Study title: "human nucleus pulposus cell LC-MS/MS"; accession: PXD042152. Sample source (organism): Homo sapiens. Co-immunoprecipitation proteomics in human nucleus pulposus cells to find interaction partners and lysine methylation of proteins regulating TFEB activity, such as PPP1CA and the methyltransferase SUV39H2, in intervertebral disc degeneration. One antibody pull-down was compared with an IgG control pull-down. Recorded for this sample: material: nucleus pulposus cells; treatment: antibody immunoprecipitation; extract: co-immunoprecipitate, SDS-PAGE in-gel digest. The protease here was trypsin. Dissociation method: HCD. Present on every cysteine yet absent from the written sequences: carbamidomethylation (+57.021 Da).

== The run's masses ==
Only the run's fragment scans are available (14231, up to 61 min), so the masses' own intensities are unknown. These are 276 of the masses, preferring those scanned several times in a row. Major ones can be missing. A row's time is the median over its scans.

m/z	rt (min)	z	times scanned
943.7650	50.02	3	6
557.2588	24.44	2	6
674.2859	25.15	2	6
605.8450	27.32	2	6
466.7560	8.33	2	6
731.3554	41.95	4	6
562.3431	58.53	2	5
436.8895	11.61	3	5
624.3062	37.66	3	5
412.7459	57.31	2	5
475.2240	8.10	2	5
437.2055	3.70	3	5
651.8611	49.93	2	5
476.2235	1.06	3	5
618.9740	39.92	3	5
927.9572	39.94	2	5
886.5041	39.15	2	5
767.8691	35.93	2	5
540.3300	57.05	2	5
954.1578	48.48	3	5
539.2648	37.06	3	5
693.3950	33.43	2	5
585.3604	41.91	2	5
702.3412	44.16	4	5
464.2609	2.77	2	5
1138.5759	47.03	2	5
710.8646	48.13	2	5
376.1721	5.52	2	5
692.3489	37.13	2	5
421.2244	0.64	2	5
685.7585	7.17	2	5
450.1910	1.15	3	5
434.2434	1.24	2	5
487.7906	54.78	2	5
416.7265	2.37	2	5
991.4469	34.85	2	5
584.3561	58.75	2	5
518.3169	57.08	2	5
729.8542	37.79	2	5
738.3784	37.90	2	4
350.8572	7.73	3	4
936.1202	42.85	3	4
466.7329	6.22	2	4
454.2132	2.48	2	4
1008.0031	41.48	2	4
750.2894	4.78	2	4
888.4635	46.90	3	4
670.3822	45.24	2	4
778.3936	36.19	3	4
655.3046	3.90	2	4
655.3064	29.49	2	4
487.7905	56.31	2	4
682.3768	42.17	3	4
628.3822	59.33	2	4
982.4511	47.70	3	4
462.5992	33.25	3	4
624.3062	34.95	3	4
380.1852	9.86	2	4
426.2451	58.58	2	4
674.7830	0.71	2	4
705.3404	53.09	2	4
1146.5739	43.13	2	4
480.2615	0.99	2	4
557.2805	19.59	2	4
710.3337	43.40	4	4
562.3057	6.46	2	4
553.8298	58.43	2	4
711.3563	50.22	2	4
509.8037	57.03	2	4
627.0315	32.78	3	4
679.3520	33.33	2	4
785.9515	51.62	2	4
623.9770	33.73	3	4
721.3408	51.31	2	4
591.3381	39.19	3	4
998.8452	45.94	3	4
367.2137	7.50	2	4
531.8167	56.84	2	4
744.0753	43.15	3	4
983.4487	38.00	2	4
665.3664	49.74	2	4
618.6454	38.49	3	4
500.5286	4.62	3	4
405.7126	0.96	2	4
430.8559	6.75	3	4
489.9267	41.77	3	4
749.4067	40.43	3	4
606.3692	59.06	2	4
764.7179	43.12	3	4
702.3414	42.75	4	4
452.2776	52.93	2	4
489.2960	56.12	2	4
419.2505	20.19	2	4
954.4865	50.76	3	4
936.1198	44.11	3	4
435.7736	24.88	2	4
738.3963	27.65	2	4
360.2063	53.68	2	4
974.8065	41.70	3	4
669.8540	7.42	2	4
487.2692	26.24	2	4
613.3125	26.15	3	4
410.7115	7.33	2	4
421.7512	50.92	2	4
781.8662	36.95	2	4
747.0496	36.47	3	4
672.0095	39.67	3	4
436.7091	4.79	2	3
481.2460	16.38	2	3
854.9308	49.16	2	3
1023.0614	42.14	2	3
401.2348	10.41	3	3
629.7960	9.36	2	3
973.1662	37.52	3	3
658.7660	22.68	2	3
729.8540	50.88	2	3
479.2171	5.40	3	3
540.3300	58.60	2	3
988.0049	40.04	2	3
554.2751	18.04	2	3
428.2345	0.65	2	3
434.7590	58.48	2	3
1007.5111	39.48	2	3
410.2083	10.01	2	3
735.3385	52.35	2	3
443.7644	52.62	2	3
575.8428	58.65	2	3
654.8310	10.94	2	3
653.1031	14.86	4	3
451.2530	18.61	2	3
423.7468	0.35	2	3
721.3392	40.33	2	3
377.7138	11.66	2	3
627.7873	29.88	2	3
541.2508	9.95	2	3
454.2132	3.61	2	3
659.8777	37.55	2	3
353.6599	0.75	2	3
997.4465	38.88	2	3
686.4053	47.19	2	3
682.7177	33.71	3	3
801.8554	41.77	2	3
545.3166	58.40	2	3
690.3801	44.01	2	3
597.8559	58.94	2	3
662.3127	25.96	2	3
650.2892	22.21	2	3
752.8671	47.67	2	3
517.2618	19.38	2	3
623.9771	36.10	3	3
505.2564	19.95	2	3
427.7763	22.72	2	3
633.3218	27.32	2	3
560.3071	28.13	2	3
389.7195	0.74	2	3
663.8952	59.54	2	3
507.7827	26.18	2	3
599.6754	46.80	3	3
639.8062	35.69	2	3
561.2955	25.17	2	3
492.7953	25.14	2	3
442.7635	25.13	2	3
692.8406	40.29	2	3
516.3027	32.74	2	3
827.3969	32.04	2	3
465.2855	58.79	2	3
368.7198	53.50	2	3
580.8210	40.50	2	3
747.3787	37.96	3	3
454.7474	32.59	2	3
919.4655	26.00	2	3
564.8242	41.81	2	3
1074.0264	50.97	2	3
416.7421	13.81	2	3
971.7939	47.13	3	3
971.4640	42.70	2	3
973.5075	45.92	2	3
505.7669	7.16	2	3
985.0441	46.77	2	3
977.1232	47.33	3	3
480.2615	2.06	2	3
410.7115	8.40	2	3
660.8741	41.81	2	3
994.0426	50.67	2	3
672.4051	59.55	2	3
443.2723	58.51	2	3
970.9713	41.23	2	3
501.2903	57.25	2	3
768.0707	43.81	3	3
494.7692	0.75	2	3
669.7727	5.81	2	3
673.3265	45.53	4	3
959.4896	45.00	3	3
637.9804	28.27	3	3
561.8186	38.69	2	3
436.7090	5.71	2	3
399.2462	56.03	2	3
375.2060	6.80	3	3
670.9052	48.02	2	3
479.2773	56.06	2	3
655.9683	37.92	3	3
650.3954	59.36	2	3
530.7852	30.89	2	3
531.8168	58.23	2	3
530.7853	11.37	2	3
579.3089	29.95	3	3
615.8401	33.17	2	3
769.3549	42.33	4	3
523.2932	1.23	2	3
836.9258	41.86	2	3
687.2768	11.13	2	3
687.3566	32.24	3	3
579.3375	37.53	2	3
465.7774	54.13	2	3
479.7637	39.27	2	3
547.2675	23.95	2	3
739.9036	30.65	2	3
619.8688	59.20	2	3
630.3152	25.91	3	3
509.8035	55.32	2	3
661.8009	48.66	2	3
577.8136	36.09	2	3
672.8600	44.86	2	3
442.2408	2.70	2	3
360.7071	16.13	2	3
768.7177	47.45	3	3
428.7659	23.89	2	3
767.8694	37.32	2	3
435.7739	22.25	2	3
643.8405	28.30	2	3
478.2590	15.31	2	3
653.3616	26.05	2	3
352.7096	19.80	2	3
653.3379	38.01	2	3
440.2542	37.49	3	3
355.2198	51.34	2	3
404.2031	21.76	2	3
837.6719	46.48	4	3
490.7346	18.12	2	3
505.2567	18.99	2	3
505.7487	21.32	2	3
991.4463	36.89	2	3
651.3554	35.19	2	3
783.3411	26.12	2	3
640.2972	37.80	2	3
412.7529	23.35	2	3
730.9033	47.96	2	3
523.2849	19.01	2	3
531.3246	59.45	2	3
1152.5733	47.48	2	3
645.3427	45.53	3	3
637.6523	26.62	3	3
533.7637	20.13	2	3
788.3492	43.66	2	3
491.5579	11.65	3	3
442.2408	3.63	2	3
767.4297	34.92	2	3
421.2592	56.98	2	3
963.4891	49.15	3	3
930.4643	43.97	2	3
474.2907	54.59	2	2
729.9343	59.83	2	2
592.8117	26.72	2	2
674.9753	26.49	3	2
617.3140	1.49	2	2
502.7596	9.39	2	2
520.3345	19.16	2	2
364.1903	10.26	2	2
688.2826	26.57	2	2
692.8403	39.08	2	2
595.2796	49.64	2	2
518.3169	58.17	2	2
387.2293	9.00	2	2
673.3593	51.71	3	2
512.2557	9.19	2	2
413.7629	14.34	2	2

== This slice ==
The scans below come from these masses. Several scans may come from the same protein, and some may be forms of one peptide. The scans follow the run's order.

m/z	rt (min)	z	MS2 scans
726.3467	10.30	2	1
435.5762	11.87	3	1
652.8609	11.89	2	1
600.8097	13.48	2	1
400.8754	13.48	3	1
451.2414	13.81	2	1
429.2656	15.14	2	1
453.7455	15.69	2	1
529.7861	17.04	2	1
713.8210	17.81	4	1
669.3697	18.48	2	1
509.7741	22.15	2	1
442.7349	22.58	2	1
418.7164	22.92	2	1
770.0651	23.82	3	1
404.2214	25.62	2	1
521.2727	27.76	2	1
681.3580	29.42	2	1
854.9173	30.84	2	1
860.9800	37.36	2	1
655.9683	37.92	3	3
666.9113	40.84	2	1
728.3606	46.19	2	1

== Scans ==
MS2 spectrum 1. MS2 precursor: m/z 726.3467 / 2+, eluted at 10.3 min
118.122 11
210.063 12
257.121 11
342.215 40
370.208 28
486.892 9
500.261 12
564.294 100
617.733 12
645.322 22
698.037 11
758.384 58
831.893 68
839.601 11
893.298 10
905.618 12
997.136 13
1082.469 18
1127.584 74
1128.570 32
Rank 1: unassigned

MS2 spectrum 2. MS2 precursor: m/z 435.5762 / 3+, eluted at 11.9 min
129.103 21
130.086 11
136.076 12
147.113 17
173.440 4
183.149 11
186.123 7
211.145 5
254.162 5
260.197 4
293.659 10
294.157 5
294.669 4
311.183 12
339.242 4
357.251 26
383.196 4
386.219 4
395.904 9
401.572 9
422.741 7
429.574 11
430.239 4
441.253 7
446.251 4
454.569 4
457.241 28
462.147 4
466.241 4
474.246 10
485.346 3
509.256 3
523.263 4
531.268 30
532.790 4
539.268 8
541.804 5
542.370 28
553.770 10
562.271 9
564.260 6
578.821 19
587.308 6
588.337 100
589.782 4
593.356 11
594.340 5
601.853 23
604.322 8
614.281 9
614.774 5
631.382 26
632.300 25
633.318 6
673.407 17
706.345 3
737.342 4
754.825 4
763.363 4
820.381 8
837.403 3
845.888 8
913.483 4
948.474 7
Rank 1: RPGYGTMGKPIK [high]
Peak annotations: 531.268 is b5, 542.370 is y5, 357.251 is y3, 129.103 is y1-H2O, 673.407 is y6, 147.113 is y1, 311.183 is b3, 136.076 is Imm-Y, 130.086 is y1-NH3, 429.574 is p-H2O^3+, 474.246 is b4, 820.381 is b8, 948.474 is b9, 294.157 is b3-NH3, 254.162 is b2, 339.242 is y3-H2O, 446.251 is a4, 523.263 is b10^2+, 763.363 is b7, 260.197 is y2, 485.346 is y4

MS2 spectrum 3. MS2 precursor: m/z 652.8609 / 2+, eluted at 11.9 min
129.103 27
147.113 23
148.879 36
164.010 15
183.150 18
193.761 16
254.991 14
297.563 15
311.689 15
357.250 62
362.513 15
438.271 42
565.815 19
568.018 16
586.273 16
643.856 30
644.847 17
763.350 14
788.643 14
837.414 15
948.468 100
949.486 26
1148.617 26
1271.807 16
Same neutral mass as scan 2, in a different charge state and at about the same time. Shared peaks include scan 2's b7, b9, y1 and y3.
Rank 1: RPGYGTMGKPIK [fairly high]
Peak annotations: 948.468 is b9, 357.250 is y3, 643.856 is p-H2O^2+, 129.103 is y1-H2O, 1148.617 is y11, 147.113 is y1, 763.350 is b7

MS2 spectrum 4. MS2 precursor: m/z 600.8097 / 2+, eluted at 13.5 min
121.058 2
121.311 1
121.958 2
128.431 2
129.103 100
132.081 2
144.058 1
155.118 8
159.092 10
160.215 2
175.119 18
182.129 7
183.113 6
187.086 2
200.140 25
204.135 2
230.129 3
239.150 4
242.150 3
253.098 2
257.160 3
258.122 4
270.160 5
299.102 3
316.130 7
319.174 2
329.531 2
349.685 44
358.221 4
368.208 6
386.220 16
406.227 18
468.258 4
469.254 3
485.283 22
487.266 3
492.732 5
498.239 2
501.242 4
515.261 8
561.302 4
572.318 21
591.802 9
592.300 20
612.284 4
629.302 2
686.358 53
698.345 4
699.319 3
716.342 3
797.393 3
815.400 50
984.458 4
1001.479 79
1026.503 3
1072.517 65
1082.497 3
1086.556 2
Rank 1: KAWENSPNVR [high]
Peak annotations: 1001.479 is y8, 1072.517 is y9, 686.358 is y6, 815.400 is y7, 200.140 is b2, 485.283 is y4, 572.318 is y5, 592.300 is p-NH3^2+, 175.119 is y1, 386.220 is b3, 159.092 is Imm-W, 591.802 is p-H2O^2+, 515.261 is b4, 316.130 is internal WE, 182.129 is b2-H2O, 368.208 is b3-H2O, 183.113 is b2-NH3, 492.732 is y8-NH3^2+, 468.258 is y4-NH3, 501.242 is y8^2+, 984.458 is y8-NH3, 612.284 is b5-NH3, 258.122 is internal AW, 358.221 is a3, 699.319 is b6-NH3, 797.393 is y7-H2O, 716.342 is b6, 487.266 is a4, 1026.503 is b9, 257.160 is y2-NH3, 230.129 is internal AW-CO, 629.302 is b5, 498.239 is b4-NH3

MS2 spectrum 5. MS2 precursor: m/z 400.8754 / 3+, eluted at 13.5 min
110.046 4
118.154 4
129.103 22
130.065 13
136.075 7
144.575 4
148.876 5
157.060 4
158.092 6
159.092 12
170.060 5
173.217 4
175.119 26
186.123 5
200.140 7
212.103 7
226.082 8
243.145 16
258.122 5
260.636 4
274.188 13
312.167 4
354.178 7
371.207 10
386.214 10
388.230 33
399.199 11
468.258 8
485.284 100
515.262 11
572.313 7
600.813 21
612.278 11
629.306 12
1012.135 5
The same neutral mass as scan 4, at another charge and at about the same time. Shared peaks include that scan's b2, b4, b5, y1, y4 and y5.
Rank 1: KAWENSPNVR [high]
Peak annotations: 485.284 is y4, 388.230 is y3, 175.119 is y1, 600.813 is p^2+, 243.145 is y4^2+, 274.188 is y2, 629.306 is b5, 159.092 is Imm-W, 399.199 is y7-H2O^2+, 515.262 is b4, 612.278 is b5-NH3, 371.207 is y3-NH3, 468.258 is y4-NH3, 200.140 is b2, 572.313 is y5, 212.103 is internal PN, 158.092 is y1-NH3, 258.122 is internal AW

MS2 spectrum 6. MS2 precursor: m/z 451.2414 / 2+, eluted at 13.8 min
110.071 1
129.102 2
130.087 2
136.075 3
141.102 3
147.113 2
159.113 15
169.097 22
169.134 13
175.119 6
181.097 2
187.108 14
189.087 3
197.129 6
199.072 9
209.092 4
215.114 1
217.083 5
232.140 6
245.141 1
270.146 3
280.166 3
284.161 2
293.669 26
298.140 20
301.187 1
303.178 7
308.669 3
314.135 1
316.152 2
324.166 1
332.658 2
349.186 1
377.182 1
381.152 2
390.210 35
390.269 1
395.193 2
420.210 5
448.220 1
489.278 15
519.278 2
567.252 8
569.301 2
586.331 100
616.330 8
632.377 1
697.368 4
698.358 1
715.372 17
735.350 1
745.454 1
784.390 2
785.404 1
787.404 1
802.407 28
Rank 1: VSEPVSAGR [high]
Peak annotations: 586.331 is y6, 390.210 is y4, 802.407 is y8, 293.669 is y6^2+, 169.097 is b2-H2O, 298.140 is b3-H2O, 715.372 is y7, 489.278 is y5, 159.113 is a2, 187.108 is b2, 169.134 is internal PV-CO, 199.072 is internal SE-H2O, 303.178 is y3, 197.129 is internal PV, 232.140 is y2, 175.119 is y1, 217.083 is internal SE, 697.368 is y7-H2O, 189.087 is internal SE-CO, 395.193 is b4-H2O, 784.390 is y8-H2O, 569.301 is y6-NH3, 284.161 is internal PVS, 316.152 is b3, 314.135 is internal SEP, 215.114 is y2-NH3, 349.186 is y7-H2O^2+, 245.141 is y5^2+

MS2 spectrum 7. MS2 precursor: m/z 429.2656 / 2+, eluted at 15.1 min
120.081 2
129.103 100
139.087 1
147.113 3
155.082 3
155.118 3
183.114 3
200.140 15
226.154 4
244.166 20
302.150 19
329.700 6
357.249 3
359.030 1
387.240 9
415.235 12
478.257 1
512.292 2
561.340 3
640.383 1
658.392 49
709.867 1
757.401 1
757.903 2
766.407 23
Rank 1: AKPGFLPK [high]
Peak annotations: 129.103 is y1-H2O, 658.392 is y6, 244.166 is y2, 302.150 is internal PGF, 200.140 is b2, 415.235 is internal PGFL, 329.700 is y6^2+, 226.154 is y2-H2O, 183.114 is b2-NH3, 147.113 is y1, 561.340 is y5, 357.249 is y3, 120.081 is Imm-F

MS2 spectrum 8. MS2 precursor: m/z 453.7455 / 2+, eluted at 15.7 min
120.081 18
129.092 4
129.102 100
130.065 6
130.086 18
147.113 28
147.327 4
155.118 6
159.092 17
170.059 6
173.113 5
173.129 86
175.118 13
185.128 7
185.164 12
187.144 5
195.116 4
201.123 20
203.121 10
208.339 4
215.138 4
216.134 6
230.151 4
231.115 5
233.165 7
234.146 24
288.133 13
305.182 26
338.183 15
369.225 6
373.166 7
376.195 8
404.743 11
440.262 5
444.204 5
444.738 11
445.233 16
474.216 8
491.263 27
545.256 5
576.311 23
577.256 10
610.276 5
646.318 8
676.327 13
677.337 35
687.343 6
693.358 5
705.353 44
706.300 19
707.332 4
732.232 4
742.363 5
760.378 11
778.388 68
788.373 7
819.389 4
Rank 1: KTWWASK [high]
Peak annotations: 129.102 is y1-H2O, 778.388 is y6, 677.337 is y5, 147.113 is y1, 491.263 is y4, 305.182 is y3, 234.146 is y2, 130.086 is y1-NH3, 159.092 is Imm-W, 445.233 is p-NH3^2+, 760.378 is b6, 444.738 is p-H2O^2+, 474.216 is internal TWW, 216.134 is y2-H2O, 444.204 is internal WWA, 742.363 is b6-H2O, 230.151 is b2

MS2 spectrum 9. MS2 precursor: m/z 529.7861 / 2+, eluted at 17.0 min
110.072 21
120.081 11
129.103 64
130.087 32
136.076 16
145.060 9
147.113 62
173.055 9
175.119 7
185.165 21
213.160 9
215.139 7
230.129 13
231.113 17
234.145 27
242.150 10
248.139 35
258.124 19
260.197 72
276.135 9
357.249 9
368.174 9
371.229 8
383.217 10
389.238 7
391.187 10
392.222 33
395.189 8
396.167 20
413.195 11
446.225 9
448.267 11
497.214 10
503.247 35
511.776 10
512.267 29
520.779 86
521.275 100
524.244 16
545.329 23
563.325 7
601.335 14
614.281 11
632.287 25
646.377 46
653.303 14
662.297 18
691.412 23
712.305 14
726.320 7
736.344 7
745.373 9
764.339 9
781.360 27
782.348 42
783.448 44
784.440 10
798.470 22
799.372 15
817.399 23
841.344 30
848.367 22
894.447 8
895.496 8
Rank 1: QFHTGVEIK [high]
Peak annotations: 521.275 is p-NH3^2+, 520.779 is p-H2O^2+, 260.197 is y2, 129.103 is y1-H2O, 147.113 is y1, 646.377 is y6, 782.348 is b7-NH3, 248.139 is a2, 392.222 is y7^2+, 130.087 is y1-NH3, 781.360 is b7-H2O, 545.329 is y5, 110.072 is Imm-H, 396.167 is b3-NH3, 258.124 is b2-H2O, 799.372 is b7, 653.303 is b6-NH3, 413.195 is b3, 120.081 is Imm-F, 383.217 is y7-H2O^2+, 497.214 is b4-NH3, 391.187 is b7-H2O^2+, 276.135 is b2, 371.229 is y3-H2O, 894.447 is b8-H2O, 389.238 is y3

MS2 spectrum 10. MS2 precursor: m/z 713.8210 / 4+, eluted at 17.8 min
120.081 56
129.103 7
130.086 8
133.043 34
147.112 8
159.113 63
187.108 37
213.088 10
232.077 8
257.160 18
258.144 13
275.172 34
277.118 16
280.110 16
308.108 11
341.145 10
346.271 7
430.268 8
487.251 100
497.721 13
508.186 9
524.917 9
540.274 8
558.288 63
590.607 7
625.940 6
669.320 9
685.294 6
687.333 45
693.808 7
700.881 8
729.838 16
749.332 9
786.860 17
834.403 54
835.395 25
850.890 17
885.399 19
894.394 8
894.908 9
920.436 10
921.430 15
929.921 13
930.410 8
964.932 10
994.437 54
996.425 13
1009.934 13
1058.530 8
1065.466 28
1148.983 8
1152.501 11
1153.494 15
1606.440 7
Rank 1: SVEDVRPHHTDANNQSACFEAPDQK [high]
Peak annotations: 487.251 is y4, 159.113 is a2, 558.288 is y5, 120.081 is Imm-F, 834.403 is y7, 994.437 is y8, 687.333 is y6, 187.108 is b2, 133.043 is Imm-C(cam), 275.172 is y2, 1065.466 is y9, 885.399 is b16-H2O^2+, 257.160 is y2-H2O, 850.890 is b15^2+, 786.860 is b14^2+, 277.118 is internal FE, 280.110 is internal CF-CO, 729.838 is b13^2+, 1153.494 is y20-NH3^2+, 497.721 is y8^2+, 929.921 is b17^2+, 1009.934 is b18^2+, 258.144 is y2-NH3, 308.108 is internal CF, 1152.501 is y10, 341.145 is internal PDQ, 213.088 is internal PD, 524.917 is b14^3+, 669.320 is b6-NH3, 508.186 is internal ACFE, 894.394 is b16^2+, 540.274 is y5-H2O, 232.077 is internal AC, 130.086 is y1-NH3, 147.112 is y1, 129.103 is y1-H2O

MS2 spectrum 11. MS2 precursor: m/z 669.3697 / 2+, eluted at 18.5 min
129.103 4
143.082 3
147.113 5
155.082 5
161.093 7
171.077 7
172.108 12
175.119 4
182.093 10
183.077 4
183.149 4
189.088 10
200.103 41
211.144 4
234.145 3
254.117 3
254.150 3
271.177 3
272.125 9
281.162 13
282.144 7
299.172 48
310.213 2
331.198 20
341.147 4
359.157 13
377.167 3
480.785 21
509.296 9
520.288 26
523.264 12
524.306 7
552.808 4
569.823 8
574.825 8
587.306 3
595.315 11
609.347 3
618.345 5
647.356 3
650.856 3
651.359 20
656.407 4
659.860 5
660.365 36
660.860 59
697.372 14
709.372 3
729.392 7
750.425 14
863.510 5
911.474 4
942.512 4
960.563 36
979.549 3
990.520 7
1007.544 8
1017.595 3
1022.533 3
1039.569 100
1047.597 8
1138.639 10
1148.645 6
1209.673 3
Rank 1: QAVPGRPGPFPSK [high]
Peak annotations: 1039.569 is y10, 660.860 is p-NH3^2+, 299.172 is b3, 200.103 is b2, 660.365 is p-H2O^2+, 520.288 is y10^2+, 331.198 is y3, 281.162 is b3-H2O, 172.108 is a2, 1138.639 is y11, 182.093 is b2-H2O, 569.823 is y11^2+, 1007.544 is b10, 990.520 is b10-NH3, 282.144 is b3-NH3, 729.392 is y7, 155.082 is internal PG, 147.113 is y1, 942.512 is y9, 129.103 is y1-H2O, 183.077 is b2-NH3, 1022.533 is y10-NH3, 1209.673 is y12, 609.347 is b6, 254.150 is internal VPG, 587.306 is b12-H2O^2+, 271.177 is a3, 979.549 is a10, 234.145 is y2
Another precursor seems to contribute: TSTSPIVKSFNR (2+), giving 175.119 is y1, 189.088 is b2, 377.167 is b4, 523.264 is y4, 651.359 is y5, 750.425 is y6, 863.510 is y7, 960.563 is y8, 1047.597 is y9, 1148.645 is y10

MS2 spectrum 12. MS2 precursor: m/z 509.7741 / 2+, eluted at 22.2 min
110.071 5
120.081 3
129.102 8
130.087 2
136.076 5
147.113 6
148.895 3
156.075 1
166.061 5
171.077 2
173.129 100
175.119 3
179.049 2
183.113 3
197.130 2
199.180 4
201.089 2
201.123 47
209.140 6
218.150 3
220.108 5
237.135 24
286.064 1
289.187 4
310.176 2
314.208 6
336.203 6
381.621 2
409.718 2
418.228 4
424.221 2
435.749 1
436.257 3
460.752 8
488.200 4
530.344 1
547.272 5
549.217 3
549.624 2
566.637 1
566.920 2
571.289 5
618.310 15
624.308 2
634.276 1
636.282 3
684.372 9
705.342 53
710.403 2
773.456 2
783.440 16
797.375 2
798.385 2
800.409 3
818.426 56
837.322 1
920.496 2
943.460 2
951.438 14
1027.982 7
Rank 1: SLLSAEEAAK [high]
Peak annotations: 173.129 is a2, 818.426 is y8, 705.342 is y7, 201.123 is b2, 618.310 is y6, 129.102 is y1-H2O, 147.113 is y1, 314.208 is b3, 547.272 is y5, 289.187 is y3, 418.228 is y4, 218.150 is y2, 800.409 is y8-H2O, 183.113 is b2-H2O, 409.718 is y8^2+, 130.087 is y1-NH3, 201.089 is internal AE

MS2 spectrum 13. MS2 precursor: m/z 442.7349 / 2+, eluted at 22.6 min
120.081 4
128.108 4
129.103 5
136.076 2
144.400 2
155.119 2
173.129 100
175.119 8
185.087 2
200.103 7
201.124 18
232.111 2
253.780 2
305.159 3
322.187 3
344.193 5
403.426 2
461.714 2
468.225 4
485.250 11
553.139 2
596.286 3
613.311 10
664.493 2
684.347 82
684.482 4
Rank 1: TVAQYFR [high]
Peak annotations: 173.129 is a2, 684.347 is y5, 201.124 is b2, 485.250 is y3, 613.311 is y4, 175.119 is y1, 200.103 is internal AQ, 468.225 is y3-NH3, 120.081 is Imm-F, 322.187 is y2, 596.286 is y4-NH3, 305.159 is y2-NH3, 136.076 is Imm-Y

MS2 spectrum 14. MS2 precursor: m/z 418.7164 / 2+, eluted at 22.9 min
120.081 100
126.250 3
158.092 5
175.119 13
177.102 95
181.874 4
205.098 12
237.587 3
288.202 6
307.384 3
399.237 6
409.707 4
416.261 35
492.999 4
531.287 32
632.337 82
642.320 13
Rank 1: GFTDQLR [high]
Peak annotations: 120.081 is Imm-F, 177.102 is a2, 632.337 is y5, 416.261 is y3, 531.287 is y4, 175.119 is y1, 205.098 is b2, 288.202 is y2, 399.237 is y3-NH3, 158.092 is y1-NH3, 409.707 is p-H2O^2+

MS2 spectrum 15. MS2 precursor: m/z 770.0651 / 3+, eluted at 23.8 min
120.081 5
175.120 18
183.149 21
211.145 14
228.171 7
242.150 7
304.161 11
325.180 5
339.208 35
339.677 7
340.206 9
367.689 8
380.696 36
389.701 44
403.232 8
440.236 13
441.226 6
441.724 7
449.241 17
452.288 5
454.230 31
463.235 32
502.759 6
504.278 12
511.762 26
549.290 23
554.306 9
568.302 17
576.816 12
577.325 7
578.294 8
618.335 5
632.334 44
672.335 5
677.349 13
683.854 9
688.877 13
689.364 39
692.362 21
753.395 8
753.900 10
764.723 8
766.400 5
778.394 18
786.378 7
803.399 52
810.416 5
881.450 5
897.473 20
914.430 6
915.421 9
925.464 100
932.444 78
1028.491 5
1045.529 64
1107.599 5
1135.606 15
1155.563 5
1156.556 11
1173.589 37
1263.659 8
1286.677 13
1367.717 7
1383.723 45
Rank 1: RPASHQTFPLQLENGQTVER [high]
Peak annotations: 925.464 is b8, 932.444 is y8, 1045.529 is y9, 803.399 is y7, 1383.723 is y12, 389.701 is b7^2+, 632.334 is y5, 689.364 is y6, 1173.589 is y10, 380.696 is b7-H2O^2+, 463.235 is b8^2+, 454.230 is b8-H2O^2+, 511.762 is b9^2+, 549.290 is b5, 692.362 is y12^2+, 183.149 is internal PL-CO, 897.473 is a8, 175.120 is y1, 778.394 is b7, 568.302 is b10^2+, 1135.606 is b10, 211.145 is internal PL, 688.877 is b12^2+, 677.349 is b6, 1286.677 is y11, 504.278 is y4, 1156.556 is y10-NH3, 304.161 is y2, 753.900 is b13^2+ iso1, 683.854 is y12-NH3^2+, 915.421 is y8-NH3, 753.395 is b13^2+, 1263.659 is b11, 403.232 is y3, 578.294 is y10-H2O^2+, 786.378 is y7-NH3, 242.150 is internal LQ, 914.430 is y8-H2O, 502.759 is b9-H2O^2+, 672.335 is y6-NH3, 120.081 is Imm-F, 810.416 is b14^2+, 1155.563 is y10-H2O, 1028.491 is y9-NH3, 452.288 is internal PLQL, 1107.599 is a10

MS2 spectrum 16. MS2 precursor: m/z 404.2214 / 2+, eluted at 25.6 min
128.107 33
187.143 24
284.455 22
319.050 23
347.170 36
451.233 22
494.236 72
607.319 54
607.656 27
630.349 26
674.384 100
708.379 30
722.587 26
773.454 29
Rank 1: VTIFGDR [high]
Peak annotations: 494.236 is y4, 607.319 is y5, 347.170 is y3, 708.379 is y6

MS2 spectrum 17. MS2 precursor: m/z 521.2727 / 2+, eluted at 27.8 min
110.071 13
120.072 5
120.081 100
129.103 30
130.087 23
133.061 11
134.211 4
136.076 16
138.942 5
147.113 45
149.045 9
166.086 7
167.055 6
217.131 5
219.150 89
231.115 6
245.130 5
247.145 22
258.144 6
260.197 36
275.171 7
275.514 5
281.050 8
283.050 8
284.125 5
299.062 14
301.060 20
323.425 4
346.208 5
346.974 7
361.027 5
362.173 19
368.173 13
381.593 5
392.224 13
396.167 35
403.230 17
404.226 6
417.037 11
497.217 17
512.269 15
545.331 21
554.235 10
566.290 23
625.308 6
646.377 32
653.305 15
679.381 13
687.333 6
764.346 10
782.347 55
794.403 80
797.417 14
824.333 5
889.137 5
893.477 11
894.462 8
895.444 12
Compared with scan 9, the neutral mass is about 17.03 Da lighter. The peaks in common include that scan's y1, y2, y5, y6 and y7^2+. Moved by the same mass: that scan's b3 to 396.167, b7 to 782.347.
Rank 1: [Gln->pyro-Glu]-QFHTGVEIK [high]
Peak annotations: 120.081 is Imm-F, 782.347 is b7, 147.113 is y1, 260.197 is y2, 396.167 is b3, 646.377 is y6, 129.103 is y1-H2O, 130.087 is y1-NH3, 545.331 is y5, 497.217 is b4, 512.269 is p-H2O^2+, 653.305 is b6, 392.224 is y7^2+, 110.071 is Imm-H, 368.173 is a3, 554.235 is b5, 231.115 is a2, 625.308 is a6, 258.144 is internal TGV

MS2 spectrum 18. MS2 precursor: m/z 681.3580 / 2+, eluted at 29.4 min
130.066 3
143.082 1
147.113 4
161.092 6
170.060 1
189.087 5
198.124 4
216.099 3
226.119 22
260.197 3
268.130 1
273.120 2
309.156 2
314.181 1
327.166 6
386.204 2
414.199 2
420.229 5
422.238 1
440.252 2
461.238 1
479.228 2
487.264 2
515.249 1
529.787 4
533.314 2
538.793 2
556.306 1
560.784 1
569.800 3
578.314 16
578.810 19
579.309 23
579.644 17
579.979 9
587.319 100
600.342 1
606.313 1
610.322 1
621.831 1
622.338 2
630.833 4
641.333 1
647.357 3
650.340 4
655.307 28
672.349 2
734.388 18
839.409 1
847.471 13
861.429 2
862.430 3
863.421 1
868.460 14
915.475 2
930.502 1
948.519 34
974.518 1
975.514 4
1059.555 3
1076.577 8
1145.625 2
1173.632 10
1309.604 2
Rank 1: TSPQTLSNLCLK [high]
Peak annotations: 587.319 is y10^2+, 948.519 is y8, 579.309 is y10-NH3^2+ iso1, 226.119 is internal PQ, 578.810 is y10-NH3^2+, 734.388 is y6, 578.314 is y10-H2O^2+, 847.471 is y7, 1173.632 is y10, 1076.577 is y9, 327.166 is internal PQT, 161.092 is a2, 189.087 is b2, 420.229 is y3, 198.124 is internal PQ-CO, 147.113 is y1, 630.833 is y11^2+, 529.787 is y9-H2O^2+, 647.357 is y5, 1059.555 is y9-NH3, 260.197 is y2, 440.252 is internal PQTL, 533.314 is y4, 309.156 is internal PQT-H2O, 414.199 is b4, 538.793 is y9^2+, 672.349 is p-H2O^2+, 610.322 is b6-H2O, 930.502 is y8-H2O, 268.130 is b3-H2O, 515.249 is b5, 621.831 is y11-H2O^2+
Another precursor seems to contribute: NTGIICTIGPASR (2+), giving 216.099 is b2, 273.120 is b3, 386.204 is b4, 487.264 is y5, 861.429 is y8

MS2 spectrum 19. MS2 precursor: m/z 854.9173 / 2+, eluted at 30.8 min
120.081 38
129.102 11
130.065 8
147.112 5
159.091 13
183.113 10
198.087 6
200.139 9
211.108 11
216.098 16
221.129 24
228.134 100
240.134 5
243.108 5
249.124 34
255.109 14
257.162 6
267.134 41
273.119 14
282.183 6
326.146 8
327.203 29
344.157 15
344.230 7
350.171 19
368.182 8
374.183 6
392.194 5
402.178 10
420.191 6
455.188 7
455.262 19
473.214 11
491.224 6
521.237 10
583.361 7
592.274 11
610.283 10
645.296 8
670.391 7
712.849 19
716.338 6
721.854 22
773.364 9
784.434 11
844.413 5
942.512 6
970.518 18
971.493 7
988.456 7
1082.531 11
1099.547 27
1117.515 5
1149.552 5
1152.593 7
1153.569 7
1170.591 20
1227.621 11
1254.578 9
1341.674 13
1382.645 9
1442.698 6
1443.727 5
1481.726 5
Rank 1: LNVQKSNWEAGNTFT [high]
Peak annotations: 228.134 is b2, 267.134 is y2, 120.081 is Imm-F, 249.124 is y2-H2O, 327.203 is b3, 1099.547 is b9, 721.854 is b13^2+, 1170.591 is b10, 455.262 is b4, 712.849 is b13-H2O^2+, 350.171 is y3-H2O, 970.518 is b8, 216.098 is internal NT, 344.157 is internal AGNT, 255.109 is internal GNT-H2O, 273.119 is internal GNT, 159.091 is Imm-W, 1341.674 is b12, 784.434 is b7, 211.108 is b2-NH3, 1082.531 is b9-NH3, 592.274 is y6-H2O, 1227.621 is b11, 610.283 is y6, 521.237 is y5-H2O, 1254.578 is y11, 1382.645 is y12, 200.139 is a2, 368.182 is y3, 583.361 is b5, 670.391 is b6, 1153.569 is b10-NH3, 1152.593 is b10-H2O, 420.191 is internal GNTF, 1442.698 is b13, 257.162 is internal QK, 198.087 is internal NT-H2O, 942.512 is a8, 1481.726 is y13, 243.108 is internal AGN

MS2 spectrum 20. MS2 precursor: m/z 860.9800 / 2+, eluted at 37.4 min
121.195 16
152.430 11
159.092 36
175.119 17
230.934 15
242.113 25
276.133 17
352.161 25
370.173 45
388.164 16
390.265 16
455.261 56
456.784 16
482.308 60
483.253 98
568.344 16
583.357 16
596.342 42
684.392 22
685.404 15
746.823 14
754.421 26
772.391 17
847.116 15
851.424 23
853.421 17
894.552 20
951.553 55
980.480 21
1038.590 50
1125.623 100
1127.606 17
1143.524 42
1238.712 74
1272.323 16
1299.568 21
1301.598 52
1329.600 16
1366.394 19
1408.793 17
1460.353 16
Rank 1: PGSAGIISSGPITTPPLR [high]
Peak annotations: 1125.623 is y11, 483.253 is b6, 1238.712 is y12, 482.308 is y4, 455.261 is a6, 951.553 is y9, 1038.590 is y10, 370.173 is b5, 596.342 is b7, 242.113 is b3, 352.161 is b5-H2O, 684.392 is y6, 894.552 is y8, 175.119 is y1, 1408.793 is y14, 568.344 is a7, 583.357 is y5

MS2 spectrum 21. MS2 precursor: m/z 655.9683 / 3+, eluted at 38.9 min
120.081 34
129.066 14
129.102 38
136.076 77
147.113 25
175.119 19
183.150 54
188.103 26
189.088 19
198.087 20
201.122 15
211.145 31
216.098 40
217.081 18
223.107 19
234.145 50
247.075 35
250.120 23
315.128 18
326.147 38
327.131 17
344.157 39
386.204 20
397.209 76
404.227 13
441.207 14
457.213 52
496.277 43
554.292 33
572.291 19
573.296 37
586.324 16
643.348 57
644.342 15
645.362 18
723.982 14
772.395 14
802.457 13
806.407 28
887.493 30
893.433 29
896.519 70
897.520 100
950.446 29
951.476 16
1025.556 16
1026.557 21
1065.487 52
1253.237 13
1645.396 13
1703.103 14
Rank 1: no confident match

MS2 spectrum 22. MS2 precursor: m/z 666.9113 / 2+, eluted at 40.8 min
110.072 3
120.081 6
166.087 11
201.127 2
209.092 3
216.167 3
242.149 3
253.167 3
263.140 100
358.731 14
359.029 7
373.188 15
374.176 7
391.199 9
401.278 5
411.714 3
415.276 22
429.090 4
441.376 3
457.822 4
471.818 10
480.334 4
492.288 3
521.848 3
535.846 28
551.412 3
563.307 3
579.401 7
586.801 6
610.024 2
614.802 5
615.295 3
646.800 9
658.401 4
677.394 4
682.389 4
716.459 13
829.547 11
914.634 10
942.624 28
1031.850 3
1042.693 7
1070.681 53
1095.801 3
Rank 1: VYQVLWKRLK [very low]; or VYVQLWKRLK [very low]
These differ by one swap of neighbours.
Peak annotations, taking the likeliest candidate: 263.140 is b2, 1070.681 is y8, 535.846 is y8^2+, 942.624 is y7, 373.188 is b3-H2O, 471.818 is y7^2+, 391.199 is b3, 374.176 is b3-NH3, 658.401 is p-NH3^2+

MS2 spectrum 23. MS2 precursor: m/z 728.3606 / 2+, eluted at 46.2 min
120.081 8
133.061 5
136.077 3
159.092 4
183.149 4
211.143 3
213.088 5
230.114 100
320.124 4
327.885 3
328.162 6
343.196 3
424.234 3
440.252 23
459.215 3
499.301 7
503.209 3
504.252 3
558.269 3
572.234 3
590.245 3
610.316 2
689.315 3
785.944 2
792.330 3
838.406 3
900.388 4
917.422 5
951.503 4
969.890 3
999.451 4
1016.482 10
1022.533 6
Rank 1: MEDTLVNNVPLPN [high]
Peak annotations: 230.114 is y2, 440.252 is y4, 1016.482 is b9, 328.162 is internal VNN, 133.061 is y1, 917.422 is b8, 213.088 is y2-NH3, 183.149 is internal PL-CO, 900.388 is b8-NH3, 999.451 is b9-NH3, 211.143 is internal PL, 689.315 is b6, 572.234 is b5-H2O, 590.245 is b5, 343.196 is y3

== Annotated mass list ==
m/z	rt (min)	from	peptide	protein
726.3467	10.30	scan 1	not assigned	-
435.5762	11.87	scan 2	RPGYGTMGKPIK	AGO3
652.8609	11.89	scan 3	RPGYGTMGKPIK	AGO3
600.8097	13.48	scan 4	KAWENSPNVR	PRRC2C
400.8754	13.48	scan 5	KAWENSPNVR	PRRC2C
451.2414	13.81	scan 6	VSEPVSAGR	ABI3BP
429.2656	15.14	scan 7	AKPGFLPK	PRRC2C
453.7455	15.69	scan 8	KTWWASK	COL5A2
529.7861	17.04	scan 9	QFHTGVEIK	AGO3
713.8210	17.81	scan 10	SVEDVRPHHTDANNQSACFEAPDQK	PRRC2C
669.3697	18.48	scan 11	QAVPGRPGPFPSK	PRRC2C
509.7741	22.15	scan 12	SLLSAEEAAK	SND1
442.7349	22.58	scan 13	TVAQYFR	AGO3
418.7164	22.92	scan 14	GFTDQLR	AGO3
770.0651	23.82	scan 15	RPASHQTFPLQLENGQTVER	AGO3
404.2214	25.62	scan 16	VTIFGDR	AGO3
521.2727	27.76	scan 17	[Gln->pyro-Glu]-QFHTGVEIK	AGO3
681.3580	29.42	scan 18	TSPQTLSNLCLK	AGO3 (or a close relative)
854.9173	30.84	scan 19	LNVQKSNWEAGNTFT	-
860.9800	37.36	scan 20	PGSAGIISSGPITTPPLR	ABI3BP
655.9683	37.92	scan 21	not assigned	-
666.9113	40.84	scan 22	VYQVLWKRLK (only a guess)	-
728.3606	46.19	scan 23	MEDTLVNNVPLPN	PRRC2C

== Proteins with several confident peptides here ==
- Scans 2, 3, 9, 13, 14, 15, 16, 17 and 18: 7 peptides of Protein argonaute-3 (AGO3, Q9H9G7). These scans cover residues 20-31, 76-82, 288-314, 442-450, 470-476 and 556-567 of its 860 residues. 1 of the peptides could also come from a close relative.
- Scans 4, 5, 7, 10, 11 and 23: 5 peptides of Protein PRRC2C (PRRC2C, Q9Y520). These scans cover residues 423-435, 878-902, 1329-1336, 2208-2220 and 2255-2264 of its 2896 residues.
- Scans 6 and 20: 2 peptides of Target of Nesh-SH3 (ABI3BP, Q7Z7G0). These scans cover residues 723-740 and 930-938 of its 1068 residues.